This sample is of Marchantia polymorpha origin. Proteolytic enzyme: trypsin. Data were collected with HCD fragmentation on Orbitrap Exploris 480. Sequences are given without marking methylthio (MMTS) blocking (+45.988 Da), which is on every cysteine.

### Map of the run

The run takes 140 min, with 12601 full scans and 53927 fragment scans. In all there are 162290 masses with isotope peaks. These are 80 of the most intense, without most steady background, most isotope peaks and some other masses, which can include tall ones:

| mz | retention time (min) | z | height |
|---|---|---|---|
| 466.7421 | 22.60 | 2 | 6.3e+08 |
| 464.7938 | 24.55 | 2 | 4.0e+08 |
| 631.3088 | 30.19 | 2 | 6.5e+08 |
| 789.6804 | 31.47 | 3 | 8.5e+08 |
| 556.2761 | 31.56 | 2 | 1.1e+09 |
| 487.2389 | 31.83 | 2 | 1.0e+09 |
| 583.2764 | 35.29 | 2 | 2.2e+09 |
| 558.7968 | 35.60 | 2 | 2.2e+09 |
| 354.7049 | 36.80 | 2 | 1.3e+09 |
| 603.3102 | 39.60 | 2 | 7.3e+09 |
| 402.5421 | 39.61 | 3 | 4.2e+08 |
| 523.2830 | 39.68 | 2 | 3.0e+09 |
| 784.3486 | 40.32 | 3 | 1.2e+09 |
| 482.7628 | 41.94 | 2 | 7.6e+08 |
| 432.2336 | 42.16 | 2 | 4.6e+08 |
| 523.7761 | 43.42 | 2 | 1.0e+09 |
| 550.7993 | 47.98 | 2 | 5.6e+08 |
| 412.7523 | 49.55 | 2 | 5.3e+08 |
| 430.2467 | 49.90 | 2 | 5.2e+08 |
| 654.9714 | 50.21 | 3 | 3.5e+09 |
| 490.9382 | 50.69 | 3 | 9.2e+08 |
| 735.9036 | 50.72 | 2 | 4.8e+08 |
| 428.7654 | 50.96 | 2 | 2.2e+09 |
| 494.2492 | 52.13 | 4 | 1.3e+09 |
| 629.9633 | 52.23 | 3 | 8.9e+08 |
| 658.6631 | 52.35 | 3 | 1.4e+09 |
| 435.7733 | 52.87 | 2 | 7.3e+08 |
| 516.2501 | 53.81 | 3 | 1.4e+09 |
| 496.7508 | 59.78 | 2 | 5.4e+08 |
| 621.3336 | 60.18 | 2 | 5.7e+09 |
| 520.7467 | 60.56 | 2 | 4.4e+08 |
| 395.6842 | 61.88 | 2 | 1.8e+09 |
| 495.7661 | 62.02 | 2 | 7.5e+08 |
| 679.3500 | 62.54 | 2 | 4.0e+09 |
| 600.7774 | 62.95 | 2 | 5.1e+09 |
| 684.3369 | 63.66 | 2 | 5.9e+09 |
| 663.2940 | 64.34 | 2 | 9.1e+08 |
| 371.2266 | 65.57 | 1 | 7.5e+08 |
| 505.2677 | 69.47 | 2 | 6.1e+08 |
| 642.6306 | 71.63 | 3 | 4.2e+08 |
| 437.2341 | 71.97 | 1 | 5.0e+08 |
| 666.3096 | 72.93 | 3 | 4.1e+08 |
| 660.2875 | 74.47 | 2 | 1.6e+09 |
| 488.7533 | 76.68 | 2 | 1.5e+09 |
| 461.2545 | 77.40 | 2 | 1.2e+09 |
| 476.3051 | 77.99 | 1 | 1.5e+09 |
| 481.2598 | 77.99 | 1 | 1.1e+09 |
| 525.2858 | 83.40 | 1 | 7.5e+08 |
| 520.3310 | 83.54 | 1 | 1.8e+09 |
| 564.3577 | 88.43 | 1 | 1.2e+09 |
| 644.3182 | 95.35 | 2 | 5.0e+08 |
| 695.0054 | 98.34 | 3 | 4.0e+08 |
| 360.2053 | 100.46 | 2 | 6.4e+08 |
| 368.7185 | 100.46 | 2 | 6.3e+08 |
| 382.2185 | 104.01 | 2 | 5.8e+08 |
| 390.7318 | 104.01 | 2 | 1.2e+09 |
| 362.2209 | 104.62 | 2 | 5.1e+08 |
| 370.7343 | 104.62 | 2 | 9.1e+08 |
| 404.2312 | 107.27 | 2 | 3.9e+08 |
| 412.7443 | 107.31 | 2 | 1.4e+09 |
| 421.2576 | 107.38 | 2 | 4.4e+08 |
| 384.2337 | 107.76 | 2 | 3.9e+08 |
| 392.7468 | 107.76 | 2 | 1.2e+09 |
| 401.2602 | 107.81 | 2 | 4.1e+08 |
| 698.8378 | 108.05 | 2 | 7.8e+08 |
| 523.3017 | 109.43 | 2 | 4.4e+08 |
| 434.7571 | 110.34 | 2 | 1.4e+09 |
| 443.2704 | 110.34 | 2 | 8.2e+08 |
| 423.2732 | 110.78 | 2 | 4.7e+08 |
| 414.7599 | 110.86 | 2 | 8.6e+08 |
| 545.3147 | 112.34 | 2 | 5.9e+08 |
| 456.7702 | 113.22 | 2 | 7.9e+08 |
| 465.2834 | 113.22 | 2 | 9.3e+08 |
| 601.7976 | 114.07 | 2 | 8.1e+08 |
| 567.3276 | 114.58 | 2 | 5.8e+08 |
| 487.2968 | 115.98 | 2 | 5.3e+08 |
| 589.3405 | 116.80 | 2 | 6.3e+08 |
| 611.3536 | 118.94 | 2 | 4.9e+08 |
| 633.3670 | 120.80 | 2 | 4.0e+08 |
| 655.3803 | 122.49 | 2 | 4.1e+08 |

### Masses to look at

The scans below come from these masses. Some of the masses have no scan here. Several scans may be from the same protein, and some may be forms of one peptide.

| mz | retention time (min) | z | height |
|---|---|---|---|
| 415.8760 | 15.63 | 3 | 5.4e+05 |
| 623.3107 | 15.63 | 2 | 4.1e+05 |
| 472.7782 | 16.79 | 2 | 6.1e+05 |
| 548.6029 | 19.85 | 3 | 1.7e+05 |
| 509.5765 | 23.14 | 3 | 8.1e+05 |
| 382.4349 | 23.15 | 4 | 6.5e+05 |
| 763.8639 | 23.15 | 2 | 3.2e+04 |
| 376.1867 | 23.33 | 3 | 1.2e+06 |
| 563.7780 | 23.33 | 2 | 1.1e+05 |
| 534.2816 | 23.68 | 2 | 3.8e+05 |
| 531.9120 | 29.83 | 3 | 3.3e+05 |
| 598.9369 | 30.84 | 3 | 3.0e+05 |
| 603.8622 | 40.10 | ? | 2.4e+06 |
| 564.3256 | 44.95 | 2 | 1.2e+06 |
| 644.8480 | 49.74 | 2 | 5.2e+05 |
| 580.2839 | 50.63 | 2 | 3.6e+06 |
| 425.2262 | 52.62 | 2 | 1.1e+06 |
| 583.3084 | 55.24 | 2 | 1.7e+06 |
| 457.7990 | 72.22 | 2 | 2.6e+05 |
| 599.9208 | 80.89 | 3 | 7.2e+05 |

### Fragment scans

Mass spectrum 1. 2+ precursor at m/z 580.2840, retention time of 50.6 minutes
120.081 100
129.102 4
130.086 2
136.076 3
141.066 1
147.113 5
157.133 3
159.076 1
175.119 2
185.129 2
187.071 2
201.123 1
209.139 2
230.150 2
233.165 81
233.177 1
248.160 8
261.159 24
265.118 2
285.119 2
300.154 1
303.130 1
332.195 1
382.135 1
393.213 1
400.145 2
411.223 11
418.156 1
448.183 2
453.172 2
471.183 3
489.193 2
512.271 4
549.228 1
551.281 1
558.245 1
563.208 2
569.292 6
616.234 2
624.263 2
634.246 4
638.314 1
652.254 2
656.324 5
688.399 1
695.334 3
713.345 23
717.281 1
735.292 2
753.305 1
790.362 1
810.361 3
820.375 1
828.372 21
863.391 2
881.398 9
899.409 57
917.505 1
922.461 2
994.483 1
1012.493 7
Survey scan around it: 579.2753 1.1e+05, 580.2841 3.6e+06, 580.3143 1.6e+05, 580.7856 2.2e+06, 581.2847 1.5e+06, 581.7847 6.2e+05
Suggested sequence: FLADGSGTYTK
Conf.: confident
Alternatives: n/a
From: Glutaredoxin-dependent peroxiredoxin (AXG93_221s1030, A0A176VNN0)
Fragment ions:
ion	m/z
imm. F	120.081
y1-H2O	129.102
y1-NH3	130.086
imm. Y	136.076
int GT-H2O	141.066
y1	147.113
int LA-CO	157.133
int GT	159.076
int LA	185.129
int AD	187.071
y2-H2O	230.150
a2	233.165
y2	248.160
b2	261.159
int TY	265.118
int LAD	300.154
int GSGT	303.130
b3	332.195
y3-H2O	393.213
y3	411.223
y4	512.271
y5-H2O	551.281
y5	569.292
y6-H2O	638.314
y6	656.324
y7-H2O	695.334
y7	713.345
y8-H2O	810.361
y8	828.372
y9-H2O	881.398
y9	899.409
y10-H2O	994.483
y10	1012.493

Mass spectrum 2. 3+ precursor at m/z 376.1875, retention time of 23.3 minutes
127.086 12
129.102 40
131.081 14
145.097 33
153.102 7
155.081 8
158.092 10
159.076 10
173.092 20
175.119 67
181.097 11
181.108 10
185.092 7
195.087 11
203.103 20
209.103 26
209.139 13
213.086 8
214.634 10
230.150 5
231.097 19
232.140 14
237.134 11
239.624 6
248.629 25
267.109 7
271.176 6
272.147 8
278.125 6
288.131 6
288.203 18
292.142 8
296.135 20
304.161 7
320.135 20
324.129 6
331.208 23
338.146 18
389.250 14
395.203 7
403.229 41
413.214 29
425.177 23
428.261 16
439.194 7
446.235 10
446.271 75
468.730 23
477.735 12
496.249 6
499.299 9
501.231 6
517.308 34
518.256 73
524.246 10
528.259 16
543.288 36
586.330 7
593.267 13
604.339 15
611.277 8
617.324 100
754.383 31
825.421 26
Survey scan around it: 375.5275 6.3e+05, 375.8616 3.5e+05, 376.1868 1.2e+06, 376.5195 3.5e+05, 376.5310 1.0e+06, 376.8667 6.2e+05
Suggested sequence: ATEAHVDVER
Conf.: confident
Alternatives: n/a
From: Uncharacterized protein (AXG93_731s1190, A0A176VRU2)
Fragment ions:
ion	m/z
a2	145.097
b2-H2O	155.081
y1-NH3	158.092
b2	173.092
y1	175.119
int AH-CO	181.108
int TE-CO	203.103
int AH	209.103
int HV-CO	209.139
int TE-H2O	213.086
int TE	231.097
int HV	237.134
y2	304.161
int EAH-H2O	320.135
int EAH	338.146
y3	403.229
y7 2+	413.214
int TEAH	439.194
y8-H2O 2+	468.730
y8 2+	477.735
y4-NH3	501.231
y4	518.256
y9 2+	528.259
y5	617.324
y6	754.383
y7	825.421
Apparently also in the isolation window: TGHEVSAGTIR (3+), giving b2 159.076, y2 288.203, b3 296.135, y3 389.250, b4 425.177, y4 446.271, y5 517.308, b5 524.246, y6 604.339, b6 611.277

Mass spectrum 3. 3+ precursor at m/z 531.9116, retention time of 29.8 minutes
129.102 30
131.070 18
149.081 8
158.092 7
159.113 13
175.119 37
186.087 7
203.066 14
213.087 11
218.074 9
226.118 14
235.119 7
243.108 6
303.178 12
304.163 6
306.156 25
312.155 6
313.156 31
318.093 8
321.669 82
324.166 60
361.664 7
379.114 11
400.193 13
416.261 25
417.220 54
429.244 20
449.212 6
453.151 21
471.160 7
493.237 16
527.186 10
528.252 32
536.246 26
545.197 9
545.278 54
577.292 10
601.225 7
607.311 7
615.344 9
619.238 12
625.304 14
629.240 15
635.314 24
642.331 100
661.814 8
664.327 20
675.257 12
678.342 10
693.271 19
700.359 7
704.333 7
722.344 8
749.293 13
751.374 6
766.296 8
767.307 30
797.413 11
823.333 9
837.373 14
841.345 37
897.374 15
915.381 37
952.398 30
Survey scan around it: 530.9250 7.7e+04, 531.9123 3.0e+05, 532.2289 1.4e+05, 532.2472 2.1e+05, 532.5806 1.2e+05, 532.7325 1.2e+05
Suggested sequence: SVHPDVSDDPQNQR
Conf.: confident
Alternatives: n/a
From: Uncharacterized protein (AXG93_731s1190, A0A176VRU2)
Fragment ions:
ion	m/z
y1-NH3	158.092
a2	159.113
y1	175.119
int SD	203.066
int PD	213.087
int PQ	226.118
int HP	235.119
int QN	243.108
y2	303.178
b3-H2O	306.156
int PDV	312.155
y5-NH3 2+	313.156
int SDD	318.093
y5 2+	321.669
b3	324.166
y3-NH3	400.193
y3	417.220
int VHPD	449.212
y4-NH3	528.252
b5	536.246
y4	545.278
y5-NH3	625.304
int PDVSDD	629.240
b6	635.314
y5	642.331
b7-H2O	704.333
b7	722.344
b8	837.373
b9	952.398

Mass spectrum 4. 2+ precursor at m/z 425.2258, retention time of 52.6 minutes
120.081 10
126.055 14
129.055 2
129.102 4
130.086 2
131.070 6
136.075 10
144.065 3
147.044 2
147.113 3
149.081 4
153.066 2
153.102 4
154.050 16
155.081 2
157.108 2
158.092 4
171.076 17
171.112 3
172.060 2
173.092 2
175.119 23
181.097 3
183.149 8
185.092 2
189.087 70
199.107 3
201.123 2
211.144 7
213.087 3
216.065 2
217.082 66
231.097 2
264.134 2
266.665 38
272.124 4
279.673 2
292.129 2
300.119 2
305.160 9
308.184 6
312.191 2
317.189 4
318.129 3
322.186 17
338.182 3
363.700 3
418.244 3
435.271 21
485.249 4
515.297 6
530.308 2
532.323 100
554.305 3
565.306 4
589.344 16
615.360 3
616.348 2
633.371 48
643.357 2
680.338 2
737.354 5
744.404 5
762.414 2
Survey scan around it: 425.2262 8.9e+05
Suggested sequence: SETPLFR
Conf.: confident
Alternatives: n/a
From: Casein kinase II subunit beta (AXG93_1817s1030, A0A176VJX7)
Fragment ions:
ion	m/z
imm. F	120.081
y1-H2O	157.108
y1-NH3	158.092
int TP-CO	171.112
y1	175.119
int TP-H2O	181.097
int PL-CO	183.149
a2	189.087
int TP	199.107
int PL	211.144
int ET-H2O	213.087
b2	217.082
int ET	231.097
y4 2+	266.665
b3-H2O	300.119
y2-NH3	305.160
y5-H2O 2+	308.184
int TPL	312.191
y5 2+	317.189
b3	318.129
y2	322.186
y3-NH3	418.244
y3	435.271
y4-NH3	515.297
y4	532.323
y5-H2O	615.360
y5-NH3	616.348
y5	633.371
y6-H2O	744.404
y6	762.414

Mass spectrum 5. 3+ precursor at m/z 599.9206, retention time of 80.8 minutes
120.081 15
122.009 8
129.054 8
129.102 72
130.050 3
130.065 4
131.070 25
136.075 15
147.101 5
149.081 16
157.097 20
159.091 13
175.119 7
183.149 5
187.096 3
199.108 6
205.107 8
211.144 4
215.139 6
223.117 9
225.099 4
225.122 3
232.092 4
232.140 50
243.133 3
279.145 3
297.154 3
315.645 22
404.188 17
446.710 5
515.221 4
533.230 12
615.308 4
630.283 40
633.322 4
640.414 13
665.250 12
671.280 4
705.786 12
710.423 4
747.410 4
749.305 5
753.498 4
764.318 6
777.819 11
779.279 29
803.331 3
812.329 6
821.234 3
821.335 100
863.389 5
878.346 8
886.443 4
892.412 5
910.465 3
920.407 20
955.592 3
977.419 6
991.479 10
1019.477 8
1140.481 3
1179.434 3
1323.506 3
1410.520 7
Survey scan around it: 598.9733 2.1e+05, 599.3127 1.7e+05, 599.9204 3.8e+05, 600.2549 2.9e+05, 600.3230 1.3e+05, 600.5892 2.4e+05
Suggested sequence: GVSGSCNIGVVCPEGDGR
Conf.: leaning
Alternatives: n/a
Fragment ions:
ion	m/z
a2	129.102
b2	157.097
y1	175.119
int SGS	232.092
y2	232.140
y6 2+	315.645
y4	404.188
y5-H2O	515.221
y5	533.230
y6	630.283
y13 2+	705.786
y14 2+	749.305
y15 2+	777.819
y7	779.279
y16-H2O 2+	812.329
b9	821.335
y8	878.346
b10	920.407
y9	977.419
b11	1019.477

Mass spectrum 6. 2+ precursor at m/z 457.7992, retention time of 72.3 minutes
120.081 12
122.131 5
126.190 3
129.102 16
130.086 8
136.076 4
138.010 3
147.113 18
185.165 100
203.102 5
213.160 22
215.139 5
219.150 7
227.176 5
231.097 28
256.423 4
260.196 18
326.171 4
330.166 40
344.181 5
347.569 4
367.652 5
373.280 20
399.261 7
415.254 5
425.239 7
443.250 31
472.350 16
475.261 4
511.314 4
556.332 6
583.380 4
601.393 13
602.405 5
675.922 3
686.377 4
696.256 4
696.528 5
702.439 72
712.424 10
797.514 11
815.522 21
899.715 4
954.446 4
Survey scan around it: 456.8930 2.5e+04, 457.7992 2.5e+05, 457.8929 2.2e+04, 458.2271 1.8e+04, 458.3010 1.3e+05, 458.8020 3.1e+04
Suggested sequence: VLTEVLLK
Conf.: confident
Alternatives: n/a
From: Uncharacterized protein (AXG93_731s1190, A0A176VRU2)
Fragment ions:
ion	m/z
y1-H2O	129.102
y1-NH3	130.086
y1	147.113
a2	185.165
int TE-CO	203.102
b2	213.160
int LT	215.139
int LL	227.176
int TE	231.097
y2	260.196
int LTE-H2O	326.171
int TEV	330.166
int LTE	344.181
y3	373.280
y7-H2O 2+	399.261
a4	415.254
b4-H2O	425.239
b4	443.250
y4	472.350
y5-H2O	583.380
y5	601.393
y6	702.439
y7-H2O	797.514
y7	815.522

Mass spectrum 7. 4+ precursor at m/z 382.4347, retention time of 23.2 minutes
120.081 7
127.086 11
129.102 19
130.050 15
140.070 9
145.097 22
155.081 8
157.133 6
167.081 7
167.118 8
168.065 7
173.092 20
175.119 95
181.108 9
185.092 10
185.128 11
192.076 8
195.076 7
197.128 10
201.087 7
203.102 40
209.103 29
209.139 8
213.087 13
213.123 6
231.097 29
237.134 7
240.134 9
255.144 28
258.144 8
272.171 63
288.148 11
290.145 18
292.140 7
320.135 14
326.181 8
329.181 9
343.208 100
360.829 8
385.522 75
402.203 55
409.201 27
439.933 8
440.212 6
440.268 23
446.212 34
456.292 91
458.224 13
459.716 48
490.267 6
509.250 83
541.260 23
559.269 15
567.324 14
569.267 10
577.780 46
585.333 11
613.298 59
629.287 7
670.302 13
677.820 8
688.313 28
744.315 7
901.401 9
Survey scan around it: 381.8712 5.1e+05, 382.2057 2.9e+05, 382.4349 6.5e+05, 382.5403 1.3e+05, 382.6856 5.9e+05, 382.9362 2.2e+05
Relative to scan 2, the neutral mass is about 400.17 Da heavier. Recurring here: scan 2's b2 and y1. Shifted by that mass, divided by the ion's charge: scan 2's y7 2+ to 613.298 (y10 2+ here), y8 2+ to 677.820 (y11 2+ here).
Suggested sequence: ATEAHVDVEREDR
Conf.: confident
Alternatives: n/a
From: Uncharacterized protein (AXG93_731s1190, A0A176VRU2)
Fragment ions:
ion	m/z
a2	145.097
b2-H2O	155.081
b2	173.092
y1	175.119
int AH-CO	181.108
int EA	201.087
int TE-CO	203.102
int AH	209.103
int HV-CO	209.139
int TE-H2O	213.087
int TE	231.097
int HV	237.134
y4 2+	288.148
y2	290.145
y9 3+	385.522
y6 2+	402.203
y10 3+	409.201
y7 2+	459.716
y8 2+	509.250
y9-NH3 2+	569.267
y9 2+	577.780
y10 2+	613.298
y11 2+	677.820
y7-NH3	901.401
Apparently also in the isolation window: KEAETEIAPR (3+), giving b2 258.144, y2 272.171, b3 329.181, y3 343.208, y4 456.292, b4 458.224, b5 559.269, y5 585.333, b6 688.313

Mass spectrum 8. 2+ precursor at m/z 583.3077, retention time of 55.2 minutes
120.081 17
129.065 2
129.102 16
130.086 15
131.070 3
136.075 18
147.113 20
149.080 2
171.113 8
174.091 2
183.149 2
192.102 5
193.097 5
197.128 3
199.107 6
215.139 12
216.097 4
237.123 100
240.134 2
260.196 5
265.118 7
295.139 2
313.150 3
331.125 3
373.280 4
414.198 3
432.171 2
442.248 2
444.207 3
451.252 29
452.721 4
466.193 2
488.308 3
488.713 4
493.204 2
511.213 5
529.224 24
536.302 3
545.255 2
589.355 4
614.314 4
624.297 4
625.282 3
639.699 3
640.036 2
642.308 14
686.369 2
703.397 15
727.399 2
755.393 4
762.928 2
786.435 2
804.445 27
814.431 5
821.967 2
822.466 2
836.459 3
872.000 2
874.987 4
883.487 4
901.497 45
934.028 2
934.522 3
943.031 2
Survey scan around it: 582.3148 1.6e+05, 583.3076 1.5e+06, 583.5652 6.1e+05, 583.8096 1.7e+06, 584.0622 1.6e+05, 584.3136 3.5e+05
Suggested sequence: TYPTNTDIIK
Conf.: confident
Alternatives: n/a
From: Glutaredoxin-dependent peroxiredoxin (AXG93_221s1030, A0A176VNN0)
Fragment ions:
ion	m/z
y1-H2O	129.102
y1-NH3	130.086
imm. Y	136.075
y1	147.113
int PT-CO	171.113
int PT	199.107
int TN	216.097
a2	237.123
y2	260.196
b2	265.118
int PTN-H2O	295.139
int PTN	313.150
int NTD	331.125
y3	373.280
int PTNT	414.198
int TNTD	432.171
y8-H2O 2+	442.248
int NTDI	444.207
y8 2+	451.252
y4	488.308
int PTNTD	529.224
y5	589.355
int PTNTDI	642.308
y6-NH3	686.369
y6	703.397
y7-H2O	786.435
y7	804.445
y8-H2O	883.487
y8	901.497

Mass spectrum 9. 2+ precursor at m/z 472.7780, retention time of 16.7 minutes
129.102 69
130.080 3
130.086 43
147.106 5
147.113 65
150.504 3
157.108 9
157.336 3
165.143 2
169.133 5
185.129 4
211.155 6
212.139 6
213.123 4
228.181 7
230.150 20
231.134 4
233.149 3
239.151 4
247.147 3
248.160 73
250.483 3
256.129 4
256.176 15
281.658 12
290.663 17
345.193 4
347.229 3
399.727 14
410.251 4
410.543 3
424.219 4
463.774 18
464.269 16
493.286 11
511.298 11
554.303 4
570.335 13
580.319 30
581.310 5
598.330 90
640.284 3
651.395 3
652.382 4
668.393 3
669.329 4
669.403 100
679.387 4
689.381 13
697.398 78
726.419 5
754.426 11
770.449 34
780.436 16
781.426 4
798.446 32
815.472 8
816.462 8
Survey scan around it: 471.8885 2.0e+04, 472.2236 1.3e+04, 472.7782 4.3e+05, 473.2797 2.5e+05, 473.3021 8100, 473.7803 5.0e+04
Suggested sequence: RVPGTSVTK
Conf.: confident
Alternatives: n/a
From: MHD domain-containing protein (AXG93_1962s1760, A0A176WE10)
Fragment ions:
ion	m/z
y1-H2O	129.102
y1-NH3	130.086
y1	147.113
a2	228.181
y2-H2O	230.150
y2-NH3	231.134
b2-NH3	239.151
b5-H2O 2+	247.147
y2	248.160
int PGT	256.129
b2	256.176
b6-H2O 2+	290.663
y7 2+	345.193
y3	347.229
b8 2+	399.727
b4	410.251
prec-H2O 2+	463.774
prec-NH3 2+	464.269
b5-H2O	493.286
b5	511.298
a6	570.335
b6-H2O	580.319
b6	598.330
a7	669.403
b7-H2O	679.387
y7	689.381
b7	697.398
a8	770.449
b8-H2O	780.436
b8-NH3	781.426
b8	798.446

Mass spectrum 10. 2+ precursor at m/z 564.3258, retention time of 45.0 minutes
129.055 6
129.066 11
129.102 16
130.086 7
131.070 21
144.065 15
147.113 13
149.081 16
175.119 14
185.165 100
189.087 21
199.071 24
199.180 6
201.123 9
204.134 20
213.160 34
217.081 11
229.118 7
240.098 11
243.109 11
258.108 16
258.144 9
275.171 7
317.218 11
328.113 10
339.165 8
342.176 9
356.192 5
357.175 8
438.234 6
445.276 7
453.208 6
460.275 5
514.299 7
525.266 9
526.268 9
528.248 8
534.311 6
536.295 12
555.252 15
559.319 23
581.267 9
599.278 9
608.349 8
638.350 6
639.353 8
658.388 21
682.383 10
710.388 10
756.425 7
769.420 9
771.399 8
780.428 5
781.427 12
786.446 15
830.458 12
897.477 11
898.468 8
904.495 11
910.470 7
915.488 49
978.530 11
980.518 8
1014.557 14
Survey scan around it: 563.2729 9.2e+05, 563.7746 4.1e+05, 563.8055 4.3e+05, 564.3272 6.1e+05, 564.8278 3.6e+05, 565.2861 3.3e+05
Suggested sequence: IVEQVNQIGK
Conf.: confident
Alternatives: n/a
From: GRAM domain-containing protein (AXG93_392s1190, A0A176WSL9)
Fragment ions:
ion	m/z
y1-H2O	129.102
y1-NH3	130.086
y1	147.113
a2	185.165
int VE-CO	201.123
y2	204.134
b2	213.160
int VE	229.118
int EQ-H2O	240.098
int NQ	243.109
int EQ	258.108
y3	317.218
int VEQ-H2O	339.165
int QVN	342.176
int NQI	356.192
int VEQ	357.175
y4	445.276
y5	559.319
y6	658.388
y7-NH3	769.420
y7	786.446
y8-H2O	897.477
y8-NH3	898.468
y8	915.488
y9	1014.557
Apparently also in the isolation window: DTEAALSYQK (2+), giving b2 217.081, y2 275.171, y3 438.234, y4 525.266, y5 638.350, y7 780.428

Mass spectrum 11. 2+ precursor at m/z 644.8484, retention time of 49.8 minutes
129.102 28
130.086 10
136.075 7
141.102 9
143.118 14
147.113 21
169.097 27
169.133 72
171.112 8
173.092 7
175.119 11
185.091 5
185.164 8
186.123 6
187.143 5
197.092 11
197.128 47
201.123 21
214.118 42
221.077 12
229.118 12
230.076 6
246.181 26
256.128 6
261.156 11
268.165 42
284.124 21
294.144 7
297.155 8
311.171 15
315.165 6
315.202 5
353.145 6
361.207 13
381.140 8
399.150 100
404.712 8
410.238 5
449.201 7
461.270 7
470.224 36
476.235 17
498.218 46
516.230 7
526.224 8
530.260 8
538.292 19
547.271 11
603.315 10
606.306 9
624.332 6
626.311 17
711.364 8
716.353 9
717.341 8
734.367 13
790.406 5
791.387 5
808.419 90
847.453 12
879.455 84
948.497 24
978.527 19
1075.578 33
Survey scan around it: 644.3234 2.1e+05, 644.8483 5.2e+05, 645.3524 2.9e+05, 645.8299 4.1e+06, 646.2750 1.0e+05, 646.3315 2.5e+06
Suggested sequence: VNPVAPSYTVNK
Conf.: confident
Alternatives: n/a
From: Nuclear pore complex protein Nup214 phenylalanine-glycine (FG) domain-containing protein (AXG93_3242s1530, A0A176WH17)
Fragment ions:
ion	m/z
y1-H2O	129.102
y1-NH3	130.086
imm. Y	136.075
y1	147.113
a2	186.123
b2-NH3	197.092
b2	214.118
int APS	256.128
y2	261.156
int PVA	268.165
b3-NH3	294.144
int TVN-H2O	297.155
b3	311.171
int TVN	315.165
y7 2+	404.712
b4	410.238
int PSYT	449.201
y4	461.270
y10 2+	538.292
y5	624.332
y6	711.364
y7-H2O	790.406
y7-NH3	791.387
y7	808.419
y8	879.455
y9	978.527
y10	1075.578

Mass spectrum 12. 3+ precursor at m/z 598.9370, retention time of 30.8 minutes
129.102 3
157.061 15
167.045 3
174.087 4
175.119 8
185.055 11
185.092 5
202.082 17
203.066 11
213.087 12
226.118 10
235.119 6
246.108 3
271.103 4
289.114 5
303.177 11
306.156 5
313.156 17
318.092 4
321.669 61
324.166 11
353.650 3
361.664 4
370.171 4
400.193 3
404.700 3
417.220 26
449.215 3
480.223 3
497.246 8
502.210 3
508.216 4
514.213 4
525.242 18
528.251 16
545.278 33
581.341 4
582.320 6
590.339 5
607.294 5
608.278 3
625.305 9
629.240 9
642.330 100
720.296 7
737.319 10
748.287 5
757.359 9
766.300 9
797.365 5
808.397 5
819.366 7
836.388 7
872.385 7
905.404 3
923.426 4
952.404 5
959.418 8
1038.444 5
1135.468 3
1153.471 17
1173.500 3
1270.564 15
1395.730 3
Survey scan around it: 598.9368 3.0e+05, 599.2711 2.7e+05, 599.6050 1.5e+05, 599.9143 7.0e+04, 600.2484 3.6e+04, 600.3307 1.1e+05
Against scan 3, this peptide measures about 201.08 Da heavier. The peaks in common include scan 3's y1, y2, y3, y4, y5 and y5 2+. Shifted by that mass: that scan's b3 to 525.242 (b5 here), b5 to 737.319 (b7 here), b6 to 836.388 (b8 here), b7 to 923.426 (b9 here), b8 to 1038.444 (b10 here).
Suggested sequence: SNSVHPDVSDDPQNQR
Conf.: confident
Alternatives: n/a
From: Uncharacterized protein (AXG93_731s1190, A0A176VRU2)
Fragment ions:
ion	m/z
a2	174.087
y1	175.119
b2-NH3	185.055
int PD-CO	185.092
b2	202.082
int SD	203.066
int PD	213.087
int PQ	226.118
int HP	235.119
b3-H2O	271.103
b3	289.114
y2	303.177
int SVH-H2O	306.156
y5-NH3 2+	313.156
int SDD	318.092
y5 2+	321.669
int SVH	324.166
b4-H2O	370.171
y3-NH3	400.193
y3	417.220
int VHPD	449.215
a5	497.246
b5-NH3	508.216
int PDVSD	514.213
b5	525.242
y4-NH3	528.251
y4	545.278
y5-NH3	625.305
int PDVSDD	629.240
y5	642.330
b7-NH3	720.296
b7	737.319
y6	757.359
y14 2+	797.365
a8	808.397
b8-NH3	819.366
b8	836.388
y7	872.385
b9-H2O	905.404
b9	923.426
y8	959.418
b10	1038.444
b11-H2O	1135.468
b11	1153.471
y10	1173.500
y11	1270.564

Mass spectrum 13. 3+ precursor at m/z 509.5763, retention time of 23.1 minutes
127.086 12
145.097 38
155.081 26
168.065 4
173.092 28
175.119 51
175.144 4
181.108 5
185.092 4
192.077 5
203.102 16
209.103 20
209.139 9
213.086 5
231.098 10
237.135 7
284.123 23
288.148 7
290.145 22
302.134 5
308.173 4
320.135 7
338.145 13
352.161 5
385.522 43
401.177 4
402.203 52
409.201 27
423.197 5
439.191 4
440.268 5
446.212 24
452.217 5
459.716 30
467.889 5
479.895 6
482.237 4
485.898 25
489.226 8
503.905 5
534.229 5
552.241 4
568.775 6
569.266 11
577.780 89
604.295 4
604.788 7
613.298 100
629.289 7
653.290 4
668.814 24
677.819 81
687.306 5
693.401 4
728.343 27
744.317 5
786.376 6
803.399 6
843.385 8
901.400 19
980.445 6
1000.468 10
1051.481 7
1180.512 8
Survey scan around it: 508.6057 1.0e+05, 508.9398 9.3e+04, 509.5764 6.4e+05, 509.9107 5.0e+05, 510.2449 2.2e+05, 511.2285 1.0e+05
The same neutral mass as scan 7, at another charge and at about the same time. Recurring here: that scan's y2, y4 2+, y6 2+, y7 2+, y9 2+, y10 2+, y10 3+ and y11 2+.
Suggested sequence: ATEAHVDVEREDR
Conf.: confident
Alternatives: n/a
From: Uncharacterized protein (AXG93_731s1190, A0A176VRU2)
Fragment ions:
ion	m/z
a2	145.097
b2-H2O	155.081
b2	173.092
y1	175.119
int AH-CO	181.108
int TE-CO	203.102
int AH	209.103
int HV-CO	209.139
int TE-H2O	213.086
int TE	231.098
int HV	237.135
b3-H2O	284.123
y4 2+	288.148
y2	290.145
b3	302.134
int AHV	308.173
int EAH-H2O	320.135
int EAH	338.145
int HVD	352.161
y3-H2O	401.177
y6 2+	402.203
y10 3+	409.201
int AHVD	423.197
int TEAH	439.191
y11 3+	452.217
y7 2+	459.716
y12 3+	485.898
prec-NH3 3+	503.905
y9-H2O 2+	568.775
y9-NH3 2+	569.266
y9 2+	577.780
y10-H2O 2+	604.295
y10-NH3 2+	604.788
y10 2+	613.298
y11-H2O 2+	668.814
y11 2+	677.819
y5-NH3	687.306
y12 2+	728.343
y6-NH3	786.376
y6	803.399
y7-NH3	901.400
y8-NH3	1000.468

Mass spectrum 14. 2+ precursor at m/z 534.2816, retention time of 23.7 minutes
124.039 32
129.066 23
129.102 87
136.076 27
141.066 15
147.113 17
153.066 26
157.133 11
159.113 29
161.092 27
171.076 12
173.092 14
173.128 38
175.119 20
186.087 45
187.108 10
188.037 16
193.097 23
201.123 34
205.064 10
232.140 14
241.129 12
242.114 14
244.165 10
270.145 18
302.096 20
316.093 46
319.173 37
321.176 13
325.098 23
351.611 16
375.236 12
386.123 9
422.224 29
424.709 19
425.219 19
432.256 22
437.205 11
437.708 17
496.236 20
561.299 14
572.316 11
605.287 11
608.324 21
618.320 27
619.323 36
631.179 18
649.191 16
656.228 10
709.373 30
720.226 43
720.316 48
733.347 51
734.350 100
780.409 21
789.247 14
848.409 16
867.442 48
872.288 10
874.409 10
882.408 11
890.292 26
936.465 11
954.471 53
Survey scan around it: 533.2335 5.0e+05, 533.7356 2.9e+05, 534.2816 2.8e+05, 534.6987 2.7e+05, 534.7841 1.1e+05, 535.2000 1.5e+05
Suggested sequence: ISSATSVTSSK
Conf.: confident
Alternatives: n/a
From: Nuclear pore complex protein Nup214 phenylalanine-glycine (FG) domain-containing protein (AXG93_3242s1530, A0A176WH17)
Fragment ions:
ion	m/z
y1-H2O	129.102
y1	147.113
a2	173.128
b2	201.123
b3-H2O	270.145
y3	321.176
y4	422.224
y9-H2O 2+	425.219
y6	608.324
y7	709.373
y8	780.409
y9	867.442
y10-H2O	936.465
y10	954.471

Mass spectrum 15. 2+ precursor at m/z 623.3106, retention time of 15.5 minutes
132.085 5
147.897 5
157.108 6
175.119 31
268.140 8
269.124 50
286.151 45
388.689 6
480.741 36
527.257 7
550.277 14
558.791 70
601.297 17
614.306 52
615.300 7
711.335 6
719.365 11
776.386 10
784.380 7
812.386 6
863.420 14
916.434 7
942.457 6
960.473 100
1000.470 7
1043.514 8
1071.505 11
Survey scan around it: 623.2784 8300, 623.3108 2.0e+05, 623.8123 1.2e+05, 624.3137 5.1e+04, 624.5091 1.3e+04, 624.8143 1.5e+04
Suggested sequence: ERPSGPSTSTAR
Conf.: confident
Alternatives: n/a
From: Casein kinase II subunit beta (AXG93_1817s1030, A0A176VJX7)
Fragment ions:
ion	m/z
y1-H2O	157.108
y1	175.119
b2-H2O	268.140
b2-NH3	269.124
b2	286.151
y10 2+	480.741
b5	527.257
y11-NH3 2+	550.277
y11 2+	558.791
prec-H2O 2+	614.306
b7	711.335
y7	719.365
y8	776.386
b8	812.386
y9	863.420
y10-H2O	942.457
y10	960.473
b10	1000.470
a11	1043.514
b11	1071.505

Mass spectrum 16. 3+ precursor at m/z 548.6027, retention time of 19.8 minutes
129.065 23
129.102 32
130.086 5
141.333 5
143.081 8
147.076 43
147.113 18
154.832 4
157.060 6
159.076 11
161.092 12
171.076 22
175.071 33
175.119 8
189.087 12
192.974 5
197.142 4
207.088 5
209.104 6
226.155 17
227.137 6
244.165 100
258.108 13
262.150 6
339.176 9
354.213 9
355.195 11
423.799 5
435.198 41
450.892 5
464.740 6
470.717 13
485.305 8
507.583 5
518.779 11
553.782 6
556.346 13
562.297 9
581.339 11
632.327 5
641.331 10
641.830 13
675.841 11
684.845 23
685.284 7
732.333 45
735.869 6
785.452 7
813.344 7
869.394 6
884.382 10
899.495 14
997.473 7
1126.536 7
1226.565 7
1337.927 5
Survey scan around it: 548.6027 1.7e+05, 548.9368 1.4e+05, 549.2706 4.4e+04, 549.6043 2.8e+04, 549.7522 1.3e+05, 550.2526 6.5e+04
Suggested sequence: SSTSGTSHNTQALQPK
Conf.: confident
Alternatives: n/a
From: Nuclear pore complex protein Nup214 phenylalanine-glycine (FG) domain-containing protein (AXG93_3242s1530, A0A176WH17)
Fragment ions:
ion	m/z
y1-H2O	129.102
y1-NH3	130.086
a2	147.076
y1	147.113
b2-H2O	157.060
int GT	159.076
int ST-CO	161.092
int ST-H2O	171.076
b2	175.071
int ST	189.087
y2-H2O	226.155
y2-NH3	227.137
y2	244.165
b3-H2O	258.108
y3-H2O	354.213
y3-NH3	355.195
y4	485.305
y9 2+	518.779
y10-NH3 2+	553.782
y5	556.346
y10 2+	562.297
y12-H2O 2+	632.327
y12 2+	641.331
y12 2+ 13C	641.830
y13-H2O 2+	675.841
y13 2+	684.845
y7	785.452
y8	899.495

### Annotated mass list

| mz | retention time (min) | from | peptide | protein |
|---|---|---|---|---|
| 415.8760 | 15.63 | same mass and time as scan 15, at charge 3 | ERPSGPSTSTAR | Casein kinase II subunit beta (A0A176VJX7) |
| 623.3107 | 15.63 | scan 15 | ERPSGPSTSTAR | Casein kinase II subunit beta (A0A176VJX7) |
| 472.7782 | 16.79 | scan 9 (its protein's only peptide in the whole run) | RVPGTSVTK | MHD domain-containing protein (A0A176WE10) (rests on one peptide) |
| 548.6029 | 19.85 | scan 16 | SSTSGTSHNTQALQPK | Nuclear pore complex protein Nup214 phenylalanine-glycine (FG) domain-containing protein (A0A176WH17) |
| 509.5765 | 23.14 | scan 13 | ATEAHVDVEREDR | Uncharacterized protein (A0A176VRU2) |
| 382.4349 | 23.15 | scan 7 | ATEAHVDVEREDR | Uncharacterized protein (A0A176VRU2) |
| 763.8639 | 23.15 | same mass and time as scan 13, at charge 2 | ATEAHVDVEREDR | Uncharacterized protein (A0A176VRU2) |
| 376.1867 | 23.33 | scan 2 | ATEAHVDVER | Uncharacterized protein (A0A176VRU2) |
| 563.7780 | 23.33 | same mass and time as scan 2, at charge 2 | ATEAHVDVER | Uncharacterized protein (A0A176VRU2) |
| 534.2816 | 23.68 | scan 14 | ISSATSVTSSK | Nuclear pore complex protein Nup214 phenylalanine-glycine (FG) domain-containing protein (A0A176WH17) |
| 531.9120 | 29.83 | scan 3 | SVHPDVSDDPQNQR | Uncharacterized protein (A0A176VRU2) |
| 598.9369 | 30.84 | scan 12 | SNSVHPDVSDDPQNQR | Uncharacterized protein (A0A176VRU2) |
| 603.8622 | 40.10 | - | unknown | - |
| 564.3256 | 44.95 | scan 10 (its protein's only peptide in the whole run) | IVEQVNQIGK | GRAM domain-containing protein (A0A176WSL9) (rests on one peptide) |
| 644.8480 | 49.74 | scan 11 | VNPVAPSYTVNK | Nuclear pore complex protein Nup214 phenylalanine-glycine (FG) domain-containing protein (A0A176WH17) |
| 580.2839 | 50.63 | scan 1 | FLADGSGTYTK | Glutaredoxin-dependent peroxiredoxin (A0A176VNN0) |
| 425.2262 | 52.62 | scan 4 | SETPLFR | Casein kinase II subunit beta (A0A176VJX7) |
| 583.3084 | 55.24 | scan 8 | TYPTNTDIIK | Glutaredoxin-dependent peroxiredoxin (A0A176VNN0) |
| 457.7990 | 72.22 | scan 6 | VLTEVLLK | Uncharacterized protein (A0A176VRU2) |
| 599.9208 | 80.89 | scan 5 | GVSGSCNIGVVCPEGDGR (uncertain) | - |

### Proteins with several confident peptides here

- Scans 1 and 8: 2 peptides of Glutaredoxin-dependent peroxiredoxin (AXG93_221s1030, A0A176VNN0). These scans cover residues 116-136 of its 189 residues.
- Scans 2, 3, 6, 7, 12 and 13: 5 peptides of Uncharacterized protein (AXG93_731s1190, A0A176VRU2). These scans cover residues 584-591, 699-714 and 915-927 of its 1149 residues.
- Scans 4 and 15: 2 peptides of Casein kinase II subunit beta (AXG93_1817s1030, A0A176VJX7). These scans cover residues 19-25 and 55-66 of its 234 residues.
- Scans 11, 14 and 16: 3 peptides of Nuclear pore complex protein Nup214 phenylalanine-glycine (FG) domain-containing protein (AXG93_3242s1530, A0A176WH17). These scans cover residues 452-462, 1206-1217 and 1416-1431 of its 2114 residues.